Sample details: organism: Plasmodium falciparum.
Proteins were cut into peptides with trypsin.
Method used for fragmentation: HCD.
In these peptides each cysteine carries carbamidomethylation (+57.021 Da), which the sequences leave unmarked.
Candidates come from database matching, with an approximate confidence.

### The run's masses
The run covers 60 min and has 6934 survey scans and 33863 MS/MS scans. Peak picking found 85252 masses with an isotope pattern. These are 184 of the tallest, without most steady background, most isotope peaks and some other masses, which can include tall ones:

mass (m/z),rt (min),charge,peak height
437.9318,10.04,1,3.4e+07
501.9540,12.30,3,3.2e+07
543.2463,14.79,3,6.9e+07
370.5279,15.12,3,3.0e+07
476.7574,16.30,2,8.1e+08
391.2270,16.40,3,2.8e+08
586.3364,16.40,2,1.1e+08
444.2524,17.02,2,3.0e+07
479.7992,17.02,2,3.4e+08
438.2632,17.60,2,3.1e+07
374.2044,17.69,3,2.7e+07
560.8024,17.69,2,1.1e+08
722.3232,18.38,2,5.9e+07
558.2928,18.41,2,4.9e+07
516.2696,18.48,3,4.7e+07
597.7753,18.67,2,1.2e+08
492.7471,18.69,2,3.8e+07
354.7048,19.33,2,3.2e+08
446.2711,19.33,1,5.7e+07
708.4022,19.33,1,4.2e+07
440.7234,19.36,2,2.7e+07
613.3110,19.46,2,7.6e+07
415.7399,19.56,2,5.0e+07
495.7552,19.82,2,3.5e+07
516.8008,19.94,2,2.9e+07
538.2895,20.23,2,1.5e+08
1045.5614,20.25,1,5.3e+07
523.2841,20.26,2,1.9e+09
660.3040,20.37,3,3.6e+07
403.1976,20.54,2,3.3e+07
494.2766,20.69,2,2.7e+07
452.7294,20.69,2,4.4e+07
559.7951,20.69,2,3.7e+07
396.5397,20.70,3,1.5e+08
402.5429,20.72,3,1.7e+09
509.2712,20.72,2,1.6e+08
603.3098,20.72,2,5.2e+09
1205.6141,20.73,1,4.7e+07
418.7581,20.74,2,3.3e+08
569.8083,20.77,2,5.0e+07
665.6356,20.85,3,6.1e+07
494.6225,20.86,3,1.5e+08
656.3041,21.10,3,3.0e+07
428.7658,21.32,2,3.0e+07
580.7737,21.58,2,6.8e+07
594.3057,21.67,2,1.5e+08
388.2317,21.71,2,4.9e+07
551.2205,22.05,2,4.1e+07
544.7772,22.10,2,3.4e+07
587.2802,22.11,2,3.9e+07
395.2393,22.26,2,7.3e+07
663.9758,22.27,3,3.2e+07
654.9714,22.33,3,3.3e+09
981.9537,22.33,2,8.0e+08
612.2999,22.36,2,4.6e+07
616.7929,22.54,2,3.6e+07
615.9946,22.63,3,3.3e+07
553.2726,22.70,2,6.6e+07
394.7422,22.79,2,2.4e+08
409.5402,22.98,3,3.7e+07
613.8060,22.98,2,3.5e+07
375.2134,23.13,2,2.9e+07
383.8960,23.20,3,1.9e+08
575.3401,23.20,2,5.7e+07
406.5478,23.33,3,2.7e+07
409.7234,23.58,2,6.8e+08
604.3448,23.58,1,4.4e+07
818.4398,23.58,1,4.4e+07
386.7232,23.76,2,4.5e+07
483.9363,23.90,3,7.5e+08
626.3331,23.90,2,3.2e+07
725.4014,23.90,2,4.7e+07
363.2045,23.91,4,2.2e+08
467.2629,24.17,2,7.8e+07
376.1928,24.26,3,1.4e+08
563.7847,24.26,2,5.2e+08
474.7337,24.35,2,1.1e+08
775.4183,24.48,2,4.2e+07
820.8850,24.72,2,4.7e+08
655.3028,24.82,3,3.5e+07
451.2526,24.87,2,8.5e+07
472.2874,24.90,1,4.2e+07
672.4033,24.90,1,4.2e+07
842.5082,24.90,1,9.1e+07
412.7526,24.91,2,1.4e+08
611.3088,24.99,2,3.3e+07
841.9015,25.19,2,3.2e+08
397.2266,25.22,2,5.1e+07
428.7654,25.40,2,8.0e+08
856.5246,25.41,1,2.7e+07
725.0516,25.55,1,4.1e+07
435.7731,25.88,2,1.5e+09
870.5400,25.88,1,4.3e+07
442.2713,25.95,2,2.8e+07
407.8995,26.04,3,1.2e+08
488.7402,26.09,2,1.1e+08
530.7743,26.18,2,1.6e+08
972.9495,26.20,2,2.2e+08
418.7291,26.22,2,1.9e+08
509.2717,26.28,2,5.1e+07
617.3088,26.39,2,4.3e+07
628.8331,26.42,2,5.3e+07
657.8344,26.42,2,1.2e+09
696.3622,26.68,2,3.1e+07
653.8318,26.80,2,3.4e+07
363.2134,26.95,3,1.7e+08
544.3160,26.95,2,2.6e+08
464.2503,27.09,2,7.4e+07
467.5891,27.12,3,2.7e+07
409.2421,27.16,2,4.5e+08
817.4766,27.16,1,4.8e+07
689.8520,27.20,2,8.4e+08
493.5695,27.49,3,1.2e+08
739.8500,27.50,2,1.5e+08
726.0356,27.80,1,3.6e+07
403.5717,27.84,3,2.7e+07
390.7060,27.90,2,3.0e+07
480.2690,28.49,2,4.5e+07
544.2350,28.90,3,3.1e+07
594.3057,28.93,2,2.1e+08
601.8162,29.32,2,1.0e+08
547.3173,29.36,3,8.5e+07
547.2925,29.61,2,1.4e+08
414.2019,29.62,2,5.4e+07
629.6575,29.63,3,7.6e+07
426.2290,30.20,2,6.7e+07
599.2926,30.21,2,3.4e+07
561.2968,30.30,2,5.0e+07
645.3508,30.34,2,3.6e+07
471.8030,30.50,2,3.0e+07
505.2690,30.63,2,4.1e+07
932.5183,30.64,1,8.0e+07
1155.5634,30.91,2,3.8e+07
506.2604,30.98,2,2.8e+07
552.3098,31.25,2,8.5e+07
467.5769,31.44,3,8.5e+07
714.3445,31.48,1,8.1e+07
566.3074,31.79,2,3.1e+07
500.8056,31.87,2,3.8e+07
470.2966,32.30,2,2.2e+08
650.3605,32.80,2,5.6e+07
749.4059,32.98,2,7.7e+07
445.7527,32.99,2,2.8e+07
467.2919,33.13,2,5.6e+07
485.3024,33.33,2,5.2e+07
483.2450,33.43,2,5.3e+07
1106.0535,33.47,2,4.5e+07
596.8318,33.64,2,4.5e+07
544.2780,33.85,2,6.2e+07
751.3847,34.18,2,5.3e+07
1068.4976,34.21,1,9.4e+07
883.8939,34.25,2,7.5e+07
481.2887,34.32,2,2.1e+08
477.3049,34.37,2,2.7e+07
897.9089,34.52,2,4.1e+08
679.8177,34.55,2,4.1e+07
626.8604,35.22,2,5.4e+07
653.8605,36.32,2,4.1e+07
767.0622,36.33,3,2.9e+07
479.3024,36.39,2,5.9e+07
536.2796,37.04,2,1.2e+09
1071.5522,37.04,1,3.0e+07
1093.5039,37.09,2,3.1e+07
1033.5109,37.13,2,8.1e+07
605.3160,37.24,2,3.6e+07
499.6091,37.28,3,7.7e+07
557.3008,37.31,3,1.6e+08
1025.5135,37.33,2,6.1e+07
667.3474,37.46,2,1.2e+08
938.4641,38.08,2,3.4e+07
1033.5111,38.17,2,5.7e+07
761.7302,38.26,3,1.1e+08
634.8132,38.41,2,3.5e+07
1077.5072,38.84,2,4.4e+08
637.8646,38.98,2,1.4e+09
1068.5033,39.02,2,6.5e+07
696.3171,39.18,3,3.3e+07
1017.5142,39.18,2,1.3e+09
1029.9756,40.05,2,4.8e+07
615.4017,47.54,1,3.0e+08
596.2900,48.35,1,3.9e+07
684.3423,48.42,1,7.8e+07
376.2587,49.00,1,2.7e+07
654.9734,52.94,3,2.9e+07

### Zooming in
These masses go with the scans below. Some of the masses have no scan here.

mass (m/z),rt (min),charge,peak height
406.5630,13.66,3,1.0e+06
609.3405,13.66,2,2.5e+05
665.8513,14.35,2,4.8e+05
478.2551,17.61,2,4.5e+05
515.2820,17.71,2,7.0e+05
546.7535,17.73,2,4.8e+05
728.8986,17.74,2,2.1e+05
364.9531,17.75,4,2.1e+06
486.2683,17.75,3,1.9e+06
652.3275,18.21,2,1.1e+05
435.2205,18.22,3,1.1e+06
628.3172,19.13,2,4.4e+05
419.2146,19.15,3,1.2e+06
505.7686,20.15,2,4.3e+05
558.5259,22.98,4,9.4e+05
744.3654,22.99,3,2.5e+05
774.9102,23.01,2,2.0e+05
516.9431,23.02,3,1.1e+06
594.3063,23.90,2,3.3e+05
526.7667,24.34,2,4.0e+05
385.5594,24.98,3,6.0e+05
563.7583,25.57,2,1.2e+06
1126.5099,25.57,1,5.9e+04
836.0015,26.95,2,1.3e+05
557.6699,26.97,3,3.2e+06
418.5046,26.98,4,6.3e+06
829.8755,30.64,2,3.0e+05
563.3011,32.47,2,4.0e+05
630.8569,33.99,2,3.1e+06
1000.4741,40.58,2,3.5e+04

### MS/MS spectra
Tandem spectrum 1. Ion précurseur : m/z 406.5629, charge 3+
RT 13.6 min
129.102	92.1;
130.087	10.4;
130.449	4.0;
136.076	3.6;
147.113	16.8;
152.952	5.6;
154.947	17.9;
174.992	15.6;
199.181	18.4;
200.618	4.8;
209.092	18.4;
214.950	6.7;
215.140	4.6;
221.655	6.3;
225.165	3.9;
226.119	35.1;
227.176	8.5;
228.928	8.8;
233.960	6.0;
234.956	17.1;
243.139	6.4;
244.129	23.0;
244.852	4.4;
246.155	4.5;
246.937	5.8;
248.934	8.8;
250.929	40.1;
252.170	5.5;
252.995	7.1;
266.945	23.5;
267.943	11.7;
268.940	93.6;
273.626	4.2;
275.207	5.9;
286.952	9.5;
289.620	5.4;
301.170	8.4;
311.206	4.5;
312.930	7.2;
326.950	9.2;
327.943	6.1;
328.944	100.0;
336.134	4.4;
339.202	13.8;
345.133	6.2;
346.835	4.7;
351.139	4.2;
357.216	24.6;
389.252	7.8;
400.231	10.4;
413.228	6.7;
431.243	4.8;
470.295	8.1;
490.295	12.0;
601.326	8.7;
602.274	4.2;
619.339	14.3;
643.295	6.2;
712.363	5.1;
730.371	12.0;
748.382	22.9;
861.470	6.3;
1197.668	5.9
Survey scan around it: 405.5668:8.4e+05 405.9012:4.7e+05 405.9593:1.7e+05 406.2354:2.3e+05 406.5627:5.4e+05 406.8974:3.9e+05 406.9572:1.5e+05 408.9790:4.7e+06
Fragment assignments:
147.113  y1
275.207  y2
389.252  y3
490.295  y4
619.339  y5
748.382  y6
861.470  y7
431.243  y7^2
244.129  b2
357.216  b3
470.295  b4
129.102  y1-H2O
130.087  y1-NH3
601.326  y5-H2O
301.170  y5-H2O^2
730.371  y6-H2O
226.119  b2-H2O
339.202  b3-H2O
First choice: DKIIEETNKK
Conf.: secure, 99%
Also possible: nothing close

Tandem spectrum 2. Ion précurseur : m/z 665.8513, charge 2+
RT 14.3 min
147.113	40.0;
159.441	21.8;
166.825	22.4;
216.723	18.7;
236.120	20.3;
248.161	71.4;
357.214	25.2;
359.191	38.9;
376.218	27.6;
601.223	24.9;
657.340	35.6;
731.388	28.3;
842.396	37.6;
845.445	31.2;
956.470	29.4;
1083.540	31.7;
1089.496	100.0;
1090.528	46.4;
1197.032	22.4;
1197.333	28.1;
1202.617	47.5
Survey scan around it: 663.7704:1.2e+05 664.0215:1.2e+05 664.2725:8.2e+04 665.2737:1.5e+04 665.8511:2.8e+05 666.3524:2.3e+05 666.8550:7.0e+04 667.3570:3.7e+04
Fragment assignments:
147.113  y1
248.161  y2
376.218  y3
845.445  y7
357.214  b3
842.396  b7
1083.540  b9
359.191  y3-NH3
956.470  y8-H2O
657.340  prec-NH3^2
First choice: KIDENNQIQTK
Conf.: secure, 99%
Also possible: nothing close

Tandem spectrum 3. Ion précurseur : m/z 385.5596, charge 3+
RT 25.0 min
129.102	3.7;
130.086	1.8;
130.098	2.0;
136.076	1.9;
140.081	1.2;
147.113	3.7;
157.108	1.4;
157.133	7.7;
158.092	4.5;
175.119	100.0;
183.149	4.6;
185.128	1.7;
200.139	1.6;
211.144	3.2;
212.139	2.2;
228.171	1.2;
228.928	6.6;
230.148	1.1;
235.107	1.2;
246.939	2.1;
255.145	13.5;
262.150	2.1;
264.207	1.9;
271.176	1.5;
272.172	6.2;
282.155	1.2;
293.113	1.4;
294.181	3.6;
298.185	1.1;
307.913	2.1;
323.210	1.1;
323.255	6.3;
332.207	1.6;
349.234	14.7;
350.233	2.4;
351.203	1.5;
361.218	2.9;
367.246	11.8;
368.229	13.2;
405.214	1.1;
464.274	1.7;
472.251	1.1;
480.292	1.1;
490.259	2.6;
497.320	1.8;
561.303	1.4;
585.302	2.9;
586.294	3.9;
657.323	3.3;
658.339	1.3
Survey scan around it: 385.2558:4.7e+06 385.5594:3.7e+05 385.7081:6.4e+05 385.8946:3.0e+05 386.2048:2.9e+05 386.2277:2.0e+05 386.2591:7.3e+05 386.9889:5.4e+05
Fragment assignments:
175.119  y1
262.150  y2
361.218  y3
490.259  y4
561.303  y5
658.339  y6
464.274  y8^2
497.320  b4
157.108  y1-H2O
158.092  y1-NH3
472.251  y4-H2O
480.292  b4-NH3
200.139  a2
183.149  int. LP-CO
211.144  int. LP
367.246  int. RLP
First choice: NIRLPAEVSR
Conf.: secure, 99%
Also possible: nothing close

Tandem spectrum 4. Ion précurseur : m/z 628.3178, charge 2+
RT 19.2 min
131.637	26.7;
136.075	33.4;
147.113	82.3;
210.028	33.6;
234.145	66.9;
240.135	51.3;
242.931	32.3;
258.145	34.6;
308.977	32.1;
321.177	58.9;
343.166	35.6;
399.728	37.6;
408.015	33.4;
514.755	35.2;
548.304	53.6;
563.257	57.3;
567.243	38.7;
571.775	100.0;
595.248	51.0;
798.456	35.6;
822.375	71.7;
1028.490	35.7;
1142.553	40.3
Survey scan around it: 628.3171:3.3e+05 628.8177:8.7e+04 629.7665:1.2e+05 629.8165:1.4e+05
Fragment assignments:
147.113  y1
234.145  y2
321.177  y3
548.304  y5
798.456  y7
399.728  y7^2
1028.490  y9
514.755  y9^2
1142.553  y10
571.775  y10^2
343.166  b3
595.248  b5
822.375  b7
563.257  y10-NH3^2
First choice: INDDHINISSK
Conf.: secure, 99%
Also possible: nothing close

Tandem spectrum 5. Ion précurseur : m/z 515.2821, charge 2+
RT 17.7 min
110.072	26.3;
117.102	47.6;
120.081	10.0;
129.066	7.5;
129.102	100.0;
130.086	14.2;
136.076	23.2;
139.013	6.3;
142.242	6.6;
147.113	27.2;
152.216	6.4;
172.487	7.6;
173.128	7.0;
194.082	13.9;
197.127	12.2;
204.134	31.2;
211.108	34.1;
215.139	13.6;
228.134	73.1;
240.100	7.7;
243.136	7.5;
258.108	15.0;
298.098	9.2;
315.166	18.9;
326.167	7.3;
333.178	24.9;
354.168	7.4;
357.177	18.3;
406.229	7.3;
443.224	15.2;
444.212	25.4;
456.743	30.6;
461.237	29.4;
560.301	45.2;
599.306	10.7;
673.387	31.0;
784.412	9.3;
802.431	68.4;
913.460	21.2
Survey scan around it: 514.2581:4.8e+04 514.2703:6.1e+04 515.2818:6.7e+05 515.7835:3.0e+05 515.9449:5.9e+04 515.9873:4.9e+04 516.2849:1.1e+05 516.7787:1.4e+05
Fragment assignments:
147.113  y1
204.134  y2
333.178  y3
461.237  y4
560.301  y5
673.387  y6
802.431  y7
228.134  b2
357.177  b3
129.102  y1-H2O
130.086  y1-NH3
315.166  y3-H2O
443.224  y4-H2O
444.212  y4-NH3
784.412  y7-H2O
913.460  y8-NH3
456.743  y8-H2O^2
211.108  b2-NH3
215.139  int. EI-CO
240.100  int. QE-H2O
243.136  int. EI
258.108  int. QE
First choice: VQEIVQEGK
Conf.: secure, 99%
Also possible: nothing close

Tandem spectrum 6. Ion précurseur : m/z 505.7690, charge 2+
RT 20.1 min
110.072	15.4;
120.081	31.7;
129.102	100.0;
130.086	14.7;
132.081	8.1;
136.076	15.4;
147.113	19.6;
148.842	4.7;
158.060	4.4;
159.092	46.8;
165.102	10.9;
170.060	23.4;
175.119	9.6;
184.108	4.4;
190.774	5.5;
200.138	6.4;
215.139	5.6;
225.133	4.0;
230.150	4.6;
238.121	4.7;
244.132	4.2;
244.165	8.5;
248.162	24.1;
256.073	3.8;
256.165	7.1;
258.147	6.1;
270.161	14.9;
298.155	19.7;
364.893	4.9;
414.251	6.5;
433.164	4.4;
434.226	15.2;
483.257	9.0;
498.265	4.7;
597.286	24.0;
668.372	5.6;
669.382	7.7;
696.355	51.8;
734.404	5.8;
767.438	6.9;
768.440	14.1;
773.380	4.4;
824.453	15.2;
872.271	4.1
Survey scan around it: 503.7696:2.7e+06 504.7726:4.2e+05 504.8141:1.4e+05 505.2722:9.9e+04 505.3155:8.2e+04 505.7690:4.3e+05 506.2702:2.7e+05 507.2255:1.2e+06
Fragment assignments:
147.113  y1
248.162  y2
434.226  y4
597.286  y5
696.355  y6
824.453  y7
414.251  b3
129.102  y1-H2O
130.086  y1-NH3
230.150  y2-H2O
298.155  b2-NH3
136.076  immonium Y
159.092  immonium W
First choice: WKVYGETK
Conf.: secure, 99%
Also possible: nothing close

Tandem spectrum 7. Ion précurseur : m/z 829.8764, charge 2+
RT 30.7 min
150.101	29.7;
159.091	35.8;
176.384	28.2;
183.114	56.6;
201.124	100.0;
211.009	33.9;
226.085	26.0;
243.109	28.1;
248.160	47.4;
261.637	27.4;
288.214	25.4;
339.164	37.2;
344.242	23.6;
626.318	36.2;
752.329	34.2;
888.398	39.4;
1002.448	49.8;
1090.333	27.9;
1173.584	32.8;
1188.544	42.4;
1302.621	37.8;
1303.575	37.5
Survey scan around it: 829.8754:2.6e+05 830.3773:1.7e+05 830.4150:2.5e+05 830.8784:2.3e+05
Fragment assignments:
248.160  y2
626.318  y5
888.398  y7
1002.448  y8
1188.544  y9
339.164  b3-H2O
201.124  a2
243.109  int. QN
159.091  immonium W
First choice: EVQNWNDFTNYTK
Conf.: probable, 90%
Also possible: nothing close

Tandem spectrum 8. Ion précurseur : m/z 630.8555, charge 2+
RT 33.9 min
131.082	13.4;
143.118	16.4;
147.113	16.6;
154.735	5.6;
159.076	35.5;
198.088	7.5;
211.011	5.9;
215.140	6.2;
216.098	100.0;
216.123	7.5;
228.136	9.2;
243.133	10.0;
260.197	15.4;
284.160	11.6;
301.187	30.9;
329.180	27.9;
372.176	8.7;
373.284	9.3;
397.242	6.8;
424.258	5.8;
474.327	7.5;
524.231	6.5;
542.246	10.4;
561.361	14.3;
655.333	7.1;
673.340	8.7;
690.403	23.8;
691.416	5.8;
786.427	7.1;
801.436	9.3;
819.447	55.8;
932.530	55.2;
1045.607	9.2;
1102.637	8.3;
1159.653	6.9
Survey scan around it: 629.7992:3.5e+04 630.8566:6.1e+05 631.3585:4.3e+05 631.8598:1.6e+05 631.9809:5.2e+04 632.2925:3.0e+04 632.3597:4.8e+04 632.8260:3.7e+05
Fragment assignments:
147.113  y1
260.197  y2
373.284  y3
474.327  y4
561.361  y5
690.403  y6
819.447  y7
932.530  y8
1045.607  y9
1102.637  y10
1159.653  y11
159.076  b2
216.098  b3
329.180  b4
801.436  y7-H2O
198.088  b3-H2O
424.258  b5-H2O
131.082  a2
301.187  a4
215.140  int. TL
228.136  int. GGL
243.133  int. LE
372.176  int. LEE
First choice: TGGLLEESTLIK
Conf.: secure, 99%
Also possible: nothing close

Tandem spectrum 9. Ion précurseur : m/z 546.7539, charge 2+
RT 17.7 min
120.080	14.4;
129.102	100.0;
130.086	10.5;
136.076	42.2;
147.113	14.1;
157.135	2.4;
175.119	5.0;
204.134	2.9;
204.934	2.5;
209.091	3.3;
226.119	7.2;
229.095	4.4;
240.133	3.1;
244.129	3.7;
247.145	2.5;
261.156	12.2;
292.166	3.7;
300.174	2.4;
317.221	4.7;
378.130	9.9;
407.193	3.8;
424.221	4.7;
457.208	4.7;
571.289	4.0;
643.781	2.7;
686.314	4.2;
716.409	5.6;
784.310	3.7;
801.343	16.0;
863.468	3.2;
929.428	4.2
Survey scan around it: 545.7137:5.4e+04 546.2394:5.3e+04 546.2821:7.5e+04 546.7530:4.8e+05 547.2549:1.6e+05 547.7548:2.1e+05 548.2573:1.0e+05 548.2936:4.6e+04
Fragment assignments:
147.113  y1
261.156  y2
424.221  y3
571.289  y4
686.314  y5
801.343  y6
292.166  b2
407.193  b3
129.102  y1-H2O
130.086  y1-NH3
244.129  y2-NH3
784.310  y6-NH3
378.130  int. DDF
120.080  immonium F
136.076  immonium Y
First choice: YKDDFYNK
Conf.: secure, 99%
Also possible: nothing close

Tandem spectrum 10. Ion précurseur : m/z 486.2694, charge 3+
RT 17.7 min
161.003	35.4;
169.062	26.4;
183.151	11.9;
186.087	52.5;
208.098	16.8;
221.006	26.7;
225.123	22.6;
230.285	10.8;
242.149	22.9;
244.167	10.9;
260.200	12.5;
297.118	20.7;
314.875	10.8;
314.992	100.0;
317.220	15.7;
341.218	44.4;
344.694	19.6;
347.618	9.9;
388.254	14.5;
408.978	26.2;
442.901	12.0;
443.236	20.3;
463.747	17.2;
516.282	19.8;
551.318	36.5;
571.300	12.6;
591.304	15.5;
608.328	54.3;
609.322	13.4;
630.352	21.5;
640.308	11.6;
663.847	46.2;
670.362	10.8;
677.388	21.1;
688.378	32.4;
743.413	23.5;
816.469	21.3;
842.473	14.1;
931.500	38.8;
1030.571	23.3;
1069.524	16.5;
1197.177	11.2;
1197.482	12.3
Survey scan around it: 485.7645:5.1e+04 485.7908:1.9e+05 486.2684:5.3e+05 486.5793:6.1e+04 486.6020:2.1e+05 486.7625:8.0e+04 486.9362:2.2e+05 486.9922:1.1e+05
Fragment assignments:
260.200  y2
317.220  y3
388.254  y4
551.318  y5
688.378  y6
344.694  y6^2
816.469  y7
931.500  y8
1030.571  y9
608.328  y11^2
242.149  b2
1069.524  b9
571.300  y10-NH3^2
663.847  y12-NH3^2
225.123  b2-NH3
First choice: LQGQVDKHYAGLK
Conf.: secure, 99%
Also possible: nothing close

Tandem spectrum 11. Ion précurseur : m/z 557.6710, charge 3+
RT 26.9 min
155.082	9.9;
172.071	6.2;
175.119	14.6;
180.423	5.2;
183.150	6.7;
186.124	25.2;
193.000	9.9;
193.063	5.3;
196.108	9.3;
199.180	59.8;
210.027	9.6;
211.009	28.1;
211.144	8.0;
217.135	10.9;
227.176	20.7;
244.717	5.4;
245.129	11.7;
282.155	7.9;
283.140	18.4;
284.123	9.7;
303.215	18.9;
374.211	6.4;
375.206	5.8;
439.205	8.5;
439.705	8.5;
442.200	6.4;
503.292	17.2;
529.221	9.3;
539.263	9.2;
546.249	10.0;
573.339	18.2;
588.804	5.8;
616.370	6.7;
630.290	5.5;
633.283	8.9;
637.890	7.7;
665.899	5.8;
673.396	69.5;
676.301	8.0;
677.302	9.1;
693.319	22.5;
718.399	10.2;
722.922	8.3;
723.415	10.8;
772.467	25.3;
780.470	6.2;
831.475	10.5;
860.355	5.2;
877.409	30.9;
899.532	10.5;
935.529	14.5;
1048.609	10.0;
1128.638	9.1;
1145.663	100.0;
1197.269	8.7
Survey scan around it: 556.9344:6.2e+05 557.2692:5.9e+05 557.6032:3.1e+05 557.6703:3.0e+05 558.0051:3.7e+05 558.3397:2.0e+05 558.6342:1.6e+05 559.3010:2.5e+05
Fragment assignments:
175.119  y1
303.215  y2
503.292  y4
616.370  y5
673.396  y6
772.467  y7
935.529  y8
1048.609  y9
1145.663  y10
573.339  y10^2
665.899  y12^2
722.922  y13^2
227.176  b2
899.532  b8
1128.638  y10-NH3
199.180  a2
172.071  int. NG
183.150  int. PL-CO
186.124  int. GK
211.144  int. PL
First choice: IINGKPLYVGLAEKR
Conf.: secure, 99%
Also possible: nothing close

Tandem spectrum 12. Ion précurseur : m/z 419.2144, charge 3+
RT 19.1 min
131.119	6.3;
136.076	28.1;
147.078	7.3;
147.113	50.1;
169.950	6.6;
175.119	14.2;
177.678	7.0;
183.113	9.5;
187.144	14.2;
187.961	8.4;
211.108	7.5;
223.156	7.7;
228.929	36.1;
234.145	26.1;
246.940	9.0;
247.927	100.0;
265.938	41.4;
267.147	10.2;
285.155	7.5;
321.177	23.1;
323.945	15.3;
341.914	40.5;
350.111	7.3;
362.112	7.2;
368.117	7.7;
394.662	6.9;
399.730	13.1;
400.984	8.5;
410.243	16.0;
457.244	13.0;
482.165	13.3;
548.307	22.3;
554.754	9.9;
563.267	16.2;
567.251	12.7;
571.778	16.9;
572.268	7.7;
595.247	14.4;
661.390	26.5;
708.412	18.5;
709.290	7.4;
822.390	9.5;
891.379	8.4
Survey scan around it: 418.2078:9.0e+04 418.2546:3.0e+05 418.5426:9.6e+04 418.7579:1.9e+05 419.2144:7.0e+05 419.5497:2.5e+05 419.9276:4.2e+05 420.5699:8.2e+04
Same neutral mass as scan 4, at another charge and at about the same time. Recurring here: scan 4's b5, b7, y1, y2, y3, y5, y7^2 and y10^2.
Fragment assignments:
147.113  y1
234.145  y2
321.177  y3
548.307  y5
661.390  y6
399.730  y7^2
457.244  y8^2
571.778  y10^2
595.247  b5
822.390  b7
563.267  y10-NH3^2
211.108  b2-NH3
567.251  a5
482.165  int. NDDH
First choice: INDDHINISSK
Conf.: secure, 99%
Also possible: nothing close

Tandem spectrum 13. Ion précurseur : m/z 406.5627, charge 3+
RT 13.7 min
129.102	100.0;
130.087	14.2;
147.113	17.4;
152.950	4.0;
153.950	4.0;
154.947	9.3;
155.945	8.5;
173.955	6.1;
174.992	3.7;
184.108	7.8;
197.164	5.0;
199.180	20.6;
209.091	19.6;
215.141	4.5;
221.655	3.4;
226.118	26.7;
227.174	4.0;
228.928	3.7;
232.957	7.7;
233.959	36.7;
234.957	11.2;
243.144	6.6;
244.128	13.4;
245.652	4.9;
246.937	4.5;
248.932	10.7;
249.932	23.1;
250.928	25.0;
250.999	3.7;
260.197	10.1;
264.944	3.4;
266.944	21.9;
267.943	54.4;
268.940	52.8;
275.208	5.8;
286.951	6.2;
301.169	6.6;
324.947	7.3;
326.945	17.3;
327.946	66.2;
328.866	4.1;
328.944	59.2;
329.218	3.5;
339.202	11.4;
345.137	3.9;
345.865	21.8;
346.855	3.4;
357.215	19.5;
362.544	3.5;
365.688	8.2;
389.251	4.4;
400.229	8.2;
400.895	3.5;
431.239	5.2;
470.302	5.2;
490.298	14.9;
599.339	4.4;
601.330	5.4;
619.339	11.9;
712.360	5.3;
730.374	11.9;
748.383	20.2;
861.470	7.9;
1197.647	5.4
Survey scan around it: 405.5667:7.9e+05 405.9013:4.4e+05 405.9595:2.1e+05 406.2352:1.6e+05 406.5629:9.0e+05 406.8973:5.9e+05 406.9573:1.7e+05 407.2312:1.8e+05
The same precursor as scan 1 and at about the same time. The peaks in common include scan 1's y1, y2, y3, y4, y5, y6, y7 and y7^2.
Fragment assignments:
147.113  y1
275.208  y2
389.251  y3
490.298  y4
245.652  y4^2
619.339  y5
748.383  y6
861.470  y7
431.239  y7^2
244.128  b2
357.215  b3
470.302  b4
599.339  b5
129.102  y1-H2O
130.087  y1-NH3
601.330  y5-H2O
301.169  y5-H2O^2
730.374  y6-H2O
365.688  y6-H2O^2
226.118  b2-H2O
339.202  b3-H2O
329.218  a3
First choice: DKIIEETNKK
Conf.: secure, 99%
Also possible: nothing close

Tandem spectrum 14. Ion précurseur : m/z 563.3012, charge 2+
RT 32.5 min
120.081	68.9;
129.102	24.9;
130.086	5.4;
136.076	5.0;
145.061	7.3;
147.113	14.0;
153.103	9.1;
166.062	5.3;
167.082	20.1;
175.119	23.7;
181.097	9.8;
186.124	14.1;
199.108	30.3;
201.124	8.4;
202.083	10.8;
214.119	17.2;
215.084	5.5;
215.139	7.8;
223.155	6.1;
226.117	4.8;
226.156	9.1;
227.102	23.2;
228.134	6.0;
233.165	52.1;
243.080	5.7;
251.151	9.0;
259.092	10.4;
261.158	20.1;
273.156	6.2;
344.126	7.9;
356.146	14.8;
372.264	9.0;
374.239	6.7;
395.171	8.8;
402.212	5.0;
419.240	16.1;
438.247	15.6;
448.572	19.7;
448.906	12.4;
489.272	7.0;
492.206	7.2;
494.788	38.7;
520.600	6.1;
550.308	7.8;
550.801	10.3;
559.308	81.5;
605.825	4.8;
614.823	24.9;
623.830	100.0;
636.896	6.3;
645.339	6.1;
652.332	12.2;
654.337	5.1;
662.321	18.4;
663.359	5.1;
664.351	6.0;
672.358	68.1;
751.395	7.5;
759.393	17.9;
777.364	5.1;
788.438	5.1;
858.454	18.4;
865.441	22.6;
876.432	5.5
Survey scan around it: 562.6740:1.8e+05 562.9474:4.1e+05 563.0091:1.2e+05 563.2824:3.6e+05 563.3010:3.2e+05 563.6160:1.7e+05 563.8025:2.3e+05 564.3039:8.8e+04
Fragment assignments:
147.113  y1
374.239  y3
489.272  y4
652.332  y5
751.395  y6
261.158  b2
865.441  b7
129.102  y1-H2O
130.086  y1-NH3
233.165  a2
492.206  int. NVYD
120.081  immonium F
136.076  immonium Y
First choice: FINVYDLNK
Conf.: secure, 99%
Also possible: nothing close

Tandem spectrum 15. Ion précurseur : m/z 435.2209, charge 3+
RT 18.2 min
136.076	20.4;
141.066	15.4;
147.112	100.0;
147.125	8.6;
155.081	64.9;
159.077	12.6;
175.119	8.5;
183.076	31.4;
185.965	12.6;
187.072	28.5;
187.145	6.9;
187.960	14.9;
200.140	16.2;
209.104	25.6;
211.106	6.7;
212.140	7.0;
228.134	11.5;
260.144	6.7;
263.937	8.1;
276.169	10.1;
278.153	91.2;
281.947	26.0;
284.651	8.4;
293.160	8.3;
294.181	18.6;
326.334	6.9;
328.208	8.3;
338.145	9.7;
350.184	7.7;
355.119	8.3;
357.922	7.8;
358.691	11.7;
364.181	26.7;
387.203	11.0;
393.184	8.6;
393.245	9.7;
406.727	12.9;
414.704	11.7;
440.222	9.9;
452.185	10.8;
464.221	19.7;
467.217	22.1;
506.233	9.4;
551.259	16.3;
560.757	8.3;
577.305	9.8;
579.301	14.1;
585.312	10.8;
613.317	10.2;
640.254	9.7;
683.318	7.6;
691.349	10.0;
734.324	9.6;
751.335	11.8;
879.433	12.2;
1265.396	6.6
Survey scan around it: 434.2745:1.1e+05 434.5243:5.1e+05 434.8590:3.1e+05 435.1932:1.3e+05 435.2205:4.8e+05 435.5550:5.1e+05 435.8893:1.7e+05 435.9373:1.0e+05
Fragment assignments:
147.112  y1
278.153  y2
393.184  y3
464.221  y4
577.305  y5
691.349  y6
414.704  y7^2
276.169  b2
613.317  b5
364.181  b6^2
260.144  y2-H2O
506.233  y9-NH3^2
387.203  b3-H2O
585.312  a5
338.145  int. EAH
First choice: FKEAHNIADMK
Conf.: secure, 99%
Also possible: nothing close

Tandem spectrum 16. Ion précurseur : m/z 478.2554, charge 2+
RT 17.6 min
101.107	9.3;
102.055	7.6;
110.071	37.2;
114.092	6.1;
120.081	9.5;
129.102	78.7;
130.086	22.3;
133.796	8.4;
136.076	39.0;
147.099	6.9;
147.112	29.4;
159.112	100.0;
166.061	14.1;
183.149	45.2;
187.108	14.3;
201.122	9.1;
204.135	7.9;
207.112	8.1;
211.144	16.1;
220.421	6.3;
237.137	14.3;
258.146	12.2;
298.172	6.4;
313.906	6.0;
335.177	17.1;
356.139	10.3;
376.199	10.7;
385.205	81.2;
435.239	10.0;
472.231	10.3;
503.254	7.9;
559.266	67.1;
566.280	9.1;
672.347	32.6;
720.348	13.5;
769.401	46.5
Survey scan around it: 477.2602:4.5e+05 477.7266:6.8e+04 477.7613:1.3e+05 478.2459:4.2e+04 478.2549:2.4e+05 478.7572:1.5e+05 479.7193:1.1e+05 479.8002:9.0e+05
Fragment assignments:
147.112  y1
204.135  y2
335.177  y3
472.231  y4
559.266  y5
672.347  y6
769.401  y7
385.205  y7^2
187.108  b2
129.102  y1-H2O
130.086  y1-NH3
376.199  y7-H2O^2
159.112  a2
183.149  int. PI-CO
201.122  int. IS
211.144  int. PI
356.139  int. SHM
101.107  immonium K
110.071  immonium H
First choice: SVPISHMGK
Conf.: secure, 99%
Also possible: nothing close

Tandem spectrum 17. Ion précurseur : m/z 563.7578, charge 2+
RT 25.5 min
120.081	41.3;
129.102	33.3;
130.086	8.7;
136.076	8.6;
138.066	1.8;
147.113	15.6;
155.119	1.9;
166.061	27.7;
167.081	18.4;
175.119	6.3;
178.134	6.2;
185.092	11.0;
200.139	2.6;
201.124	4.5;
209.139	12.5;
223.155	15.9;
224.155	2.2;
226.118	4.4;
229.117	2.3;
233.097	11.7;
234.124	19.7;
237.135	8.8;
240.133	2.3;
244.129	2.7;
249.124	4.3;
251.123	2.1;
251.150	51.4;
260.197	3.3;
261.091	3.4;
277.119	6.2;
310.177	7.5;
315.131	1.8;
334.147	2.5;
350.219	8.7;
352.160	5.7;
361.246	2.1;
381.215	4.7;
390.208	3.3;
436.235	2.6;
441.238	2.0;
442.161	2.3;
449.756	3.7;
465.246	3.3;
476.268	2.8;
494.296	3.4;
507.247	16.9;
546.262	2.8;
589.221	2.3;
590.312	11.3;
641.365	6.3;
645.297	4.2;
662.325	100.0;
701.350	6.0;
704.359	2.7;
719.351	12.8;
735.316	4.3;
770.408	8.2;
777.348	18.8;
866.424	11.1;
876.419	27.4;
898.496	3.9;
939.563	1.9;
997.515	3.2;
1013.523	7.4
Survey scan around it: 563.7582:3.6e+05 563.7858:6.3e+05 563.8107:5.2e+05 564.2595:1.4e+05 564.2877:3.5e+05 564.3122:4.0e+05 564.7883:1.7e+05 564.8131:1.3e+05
Fragment assignments:
147.113  y1
260.197  y2
361.246  y3
476.268  y4
590.312  y5
719.351  y6
866.424  y7
261.091  b2
129.102  y1-H2O
130.086  y1-NH3
701.350  y6-H2O
233.097  a2
120.081  immonium F
First choice: EMFENDTLK
Conf.: secure, 99%
Also possible: nothing close

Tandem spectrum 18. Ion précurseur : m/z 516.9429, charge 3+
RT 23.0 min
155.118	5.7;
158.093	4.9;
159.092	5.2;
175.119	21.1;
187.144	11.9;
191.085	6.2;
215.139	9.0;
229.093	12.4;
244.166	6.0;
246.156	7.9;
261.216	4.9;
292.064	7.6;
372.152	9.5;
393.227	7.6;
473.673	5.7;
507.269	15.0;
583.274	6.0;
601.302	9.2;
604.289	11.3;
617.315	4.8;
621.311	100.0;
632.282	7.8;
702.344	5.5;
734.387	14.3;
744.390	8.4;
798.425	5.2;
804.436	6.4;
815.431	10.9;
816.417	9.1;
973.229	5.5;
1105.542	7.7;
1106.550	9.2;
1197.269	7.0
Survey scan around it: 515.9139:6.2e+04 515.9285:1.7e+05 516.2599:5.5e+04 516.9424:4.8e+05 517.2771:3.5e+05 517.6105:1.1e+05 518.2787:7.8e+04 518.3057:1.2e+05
Fragment assignments:
175.119  y1
246.156  y2
393.227  y3
507.269  y4
621.311  y5
1105.542  y10
617.315  y11^2
215.139  b2
744.390  b7
815.431  b8
158.093  y1-NH3
604.289  y5-NH3
187.144  a2
229.093  int. NN
372.152  int. GENA
1106.550  y10 iso1
First choice: LTTKGENAINNFAR
Conf.: secure, 99%
Also possible: nothing close

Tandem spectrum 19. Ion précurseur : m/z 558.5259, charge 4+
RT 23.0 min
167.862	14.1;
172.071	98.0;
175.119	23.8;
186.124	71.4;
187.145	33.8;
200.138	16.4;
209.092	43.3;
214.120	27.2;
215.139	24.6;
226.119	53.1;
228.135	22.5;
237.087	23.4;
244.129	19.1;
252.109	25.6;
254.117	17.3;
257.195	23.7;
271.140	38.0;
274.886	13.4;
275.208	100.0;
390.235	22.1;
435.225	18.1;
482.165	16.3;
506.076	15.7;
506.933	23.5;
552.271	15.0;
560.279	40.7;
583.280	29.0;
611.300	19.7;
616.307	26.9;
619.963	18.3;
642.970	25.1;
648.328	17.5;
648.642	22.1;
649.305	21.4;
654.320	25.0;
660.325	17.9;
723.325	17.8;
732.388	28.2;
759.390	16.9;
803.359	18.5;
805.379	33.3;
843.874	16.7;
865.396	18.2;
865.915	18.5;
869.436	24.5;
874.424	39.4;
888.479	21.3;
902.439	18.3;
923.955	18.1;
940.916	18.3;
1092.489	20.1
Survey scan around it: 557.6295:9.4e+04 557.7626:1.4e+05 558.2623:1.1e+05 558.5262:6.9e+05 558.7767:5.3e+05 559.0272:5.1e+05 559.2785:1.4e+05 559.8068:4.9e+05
Fragment assignments:
275.208  y2
390.235  y3
732.388  y6
869.436  y7
435.225  y7^2
759.390  y13^2
874.424  y15^2
583.280  y15^3
923.955  y16^2
616.307  y16^3
654.320  y17^3
172.071  b2
271.140  b3
257.195  y2-H2O
244.129  y4-H2O^2
865.915  y15-NH3^2
254.117  b3-NH3
482.165  int. DDHN
First choice: NGVNVDDHNLNGLHNLDDKK
Conf.: probable, 90%
Also possible: nothing close

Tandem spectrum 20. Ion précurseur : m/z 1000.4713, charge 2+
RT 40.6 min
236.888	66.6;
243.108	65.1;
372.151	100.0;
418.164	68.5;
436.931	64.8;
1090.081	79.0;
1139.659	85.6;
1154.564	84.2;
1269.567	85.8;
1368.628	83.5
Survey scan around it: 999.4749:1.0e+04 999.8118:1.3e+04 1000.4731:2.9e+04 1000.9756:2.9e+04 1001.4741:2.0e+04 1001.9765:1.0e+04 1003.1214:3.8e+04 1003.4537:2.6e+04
Fragment assignments:
1154.564  y9
1269.567  y10
1368.628  y11
372.151  b3
243.108  int. NQ
First choice: [+42.0106]-SNQFLVDTIYNHGYMR
Conf.: probable, 90%
Also possible: nothing close

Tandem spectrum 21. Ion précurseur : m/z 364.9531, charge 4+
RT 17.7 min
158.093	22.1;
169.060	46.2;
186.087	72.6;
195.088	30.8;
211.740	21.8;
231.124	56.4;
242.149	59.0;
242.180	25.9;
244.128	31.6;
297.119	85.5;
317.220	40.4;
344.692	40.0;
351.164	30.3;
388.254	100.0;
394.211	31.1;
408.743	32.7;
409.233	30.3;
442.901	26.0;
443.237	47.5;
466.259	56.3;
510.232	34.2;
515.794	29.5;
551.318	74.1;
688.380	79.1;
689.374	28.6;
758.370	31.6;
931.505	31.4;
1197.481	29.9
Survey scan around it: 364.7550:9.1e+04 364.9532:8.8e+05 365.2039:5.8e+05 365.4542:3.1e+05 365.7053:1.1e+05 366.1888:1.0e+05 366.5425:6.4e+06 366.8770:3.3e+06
The same neutral mass as scan 10, at another charge and at about the same time. The peaks in common include scan 10's b2, y3, y4, y5, y6, y6^2 and y8.
Fragment assignments:
317.220  y3
388.254  y4
551.318  y5
688.380  y6
344.692  y6^2
408.743  y7^2
931.505  y8
466.259  y8^2
515.794  y9^2
242.149  b2
158.093  int. QG-CO
186.087  int. QG
244.128  int. DK
First choice: LQGQVDKHYAGLK
Conf.: secure, 99%
Also possible: nothing close

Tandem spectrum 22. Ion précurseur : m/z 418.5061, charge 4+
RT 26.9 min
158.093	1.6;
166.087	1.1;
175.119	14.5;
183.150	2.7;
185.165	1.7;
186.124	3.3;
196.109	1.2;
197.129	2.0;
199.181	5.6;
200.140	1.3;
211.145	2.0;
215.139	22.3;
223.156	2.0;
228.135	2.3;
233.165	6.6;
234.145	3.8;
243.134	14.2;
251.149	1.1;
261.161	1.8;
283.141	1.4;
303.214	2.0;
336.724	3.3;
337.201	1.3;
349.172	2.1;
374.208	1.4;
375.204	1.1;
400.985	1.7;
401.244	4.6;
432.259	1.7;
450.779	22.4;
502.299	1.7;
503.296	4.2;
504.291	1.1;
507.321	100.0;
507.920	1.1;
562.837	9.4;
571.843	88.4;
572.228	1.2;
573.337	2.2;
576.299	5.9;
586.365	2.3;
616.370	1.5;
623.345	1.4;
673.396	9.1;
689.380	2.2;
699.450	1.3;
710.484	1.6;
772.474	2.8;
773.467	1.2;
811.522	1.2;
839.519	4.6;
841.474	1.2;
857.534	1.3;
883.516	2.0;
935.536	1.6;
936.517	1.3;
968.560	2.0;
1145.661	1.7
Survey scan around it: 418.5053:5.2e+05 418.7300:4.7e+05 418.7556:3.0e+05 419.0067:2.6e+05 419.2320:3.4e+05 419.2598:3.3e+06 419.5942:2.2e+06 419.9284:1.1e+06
Same neutral mass as scan 11, in a different charge state and at about the same time. Shared peaks include that scan's y2, y4, y5, y6, y7, y8, y10 and y10^2.
Fragment assignments:
175.119  y1
303.214  y2
432.259  y3
503.296  y4
616.370  y5
673.396  y6
337.201  y6^2
772.474  y7
935.536  y8
1145.661  y10
573.337  y10^2
158.093  y1-NH3
199.181  a2
First choice: IINGKPLYVGLAEKR
Conf.: probable, 90%
Also possible: nothing close

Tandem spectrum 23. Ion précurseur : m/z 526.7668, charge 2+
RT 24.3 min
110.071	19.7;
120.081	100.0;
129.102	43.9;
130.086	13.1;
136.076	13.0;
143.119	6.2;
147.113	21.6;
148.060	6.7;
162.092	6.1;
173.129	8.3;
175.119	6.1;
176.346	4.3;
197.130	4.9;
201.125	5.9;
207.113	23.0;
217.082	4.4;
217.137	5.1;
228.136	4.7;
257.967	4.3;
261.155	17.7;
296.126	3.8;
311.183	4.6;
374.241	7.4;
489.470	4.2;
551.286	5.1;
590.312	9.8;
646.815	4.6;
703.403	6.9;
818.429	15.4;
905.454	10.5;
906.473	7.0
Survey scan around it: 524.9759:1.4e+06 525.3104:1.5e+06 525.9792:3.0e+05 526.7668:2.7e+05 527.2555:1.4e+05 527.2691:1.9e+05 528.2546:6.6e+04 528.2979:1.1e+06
Fragment assignments:
147.113  y1
261.155  y2
374.241  y3
590.312  y5
703.403  y6
818.429  y7
905.454  y8
129.102  y1-H2O
130.086  y1-NH3
207.113  a2
173.129  int. LS-CO
201.125  int. LS
217.082  int. SE
228.136  int. IN
120.081  immonium F
First choice: FSDLSEINK
Conf.: secure, 99%
Also possible: nothing close

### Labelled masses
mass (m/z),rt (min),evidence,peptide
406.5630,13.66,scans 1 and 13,DKIIEETNKK
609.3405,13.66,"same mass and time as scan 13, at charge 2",DKIIEETNKK
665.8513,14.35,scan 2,KIDENNQIQTK
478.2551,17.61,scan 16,SVPISHMGK
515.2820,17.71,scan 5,VQEIVQEGK
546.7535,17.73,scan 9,YKDDFYNK
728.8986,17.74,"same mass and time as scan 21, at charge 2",LQGQVDKHYAGLK
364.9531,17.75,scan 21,LQGQVDKHYAGLK
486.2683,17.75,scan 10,LQGQVDKHYAGLK
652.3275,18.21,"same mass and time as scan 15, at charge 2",FKEAHNIADMK
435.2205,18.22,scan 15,FKEAHNIADMK
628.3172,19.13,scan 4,INDDHINISSK
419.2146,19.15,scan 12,INDDHINISSK
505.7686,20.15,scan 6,WKVYGETK
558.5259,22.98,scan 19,NGVNVDDHNLNGLHNLDDKK
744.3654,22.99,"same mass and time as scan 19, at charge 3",NGVNVDDHNLNGLHNLDDKK
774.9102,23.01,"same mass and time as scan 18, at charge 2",LTTKGENAINNFAR
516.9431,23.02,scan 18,LTTKGENAINNFAR
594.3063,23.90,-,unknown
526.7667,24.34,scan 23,FSDLSEINK
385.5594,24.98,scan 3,NIRLPAEVSR
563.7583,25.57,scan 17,EMFENDTLK
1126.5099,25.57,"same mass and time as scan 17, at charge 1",EMFENDTLK
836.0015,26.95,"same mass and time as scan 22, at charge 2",IINGKPLYVGLAEKR
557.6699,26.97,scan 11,IINGKPLYVGLAEKR
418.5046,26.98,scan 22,IINGKPLYVGLAEKR
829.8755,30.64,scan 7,EVQNWNDFTNYTK
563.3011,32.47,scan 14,FINVYDLNK
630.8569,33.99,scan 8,TGGLLEESTLIK
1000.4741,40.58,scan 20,[+42.0106]-SNQFLVDTIYNHGYMR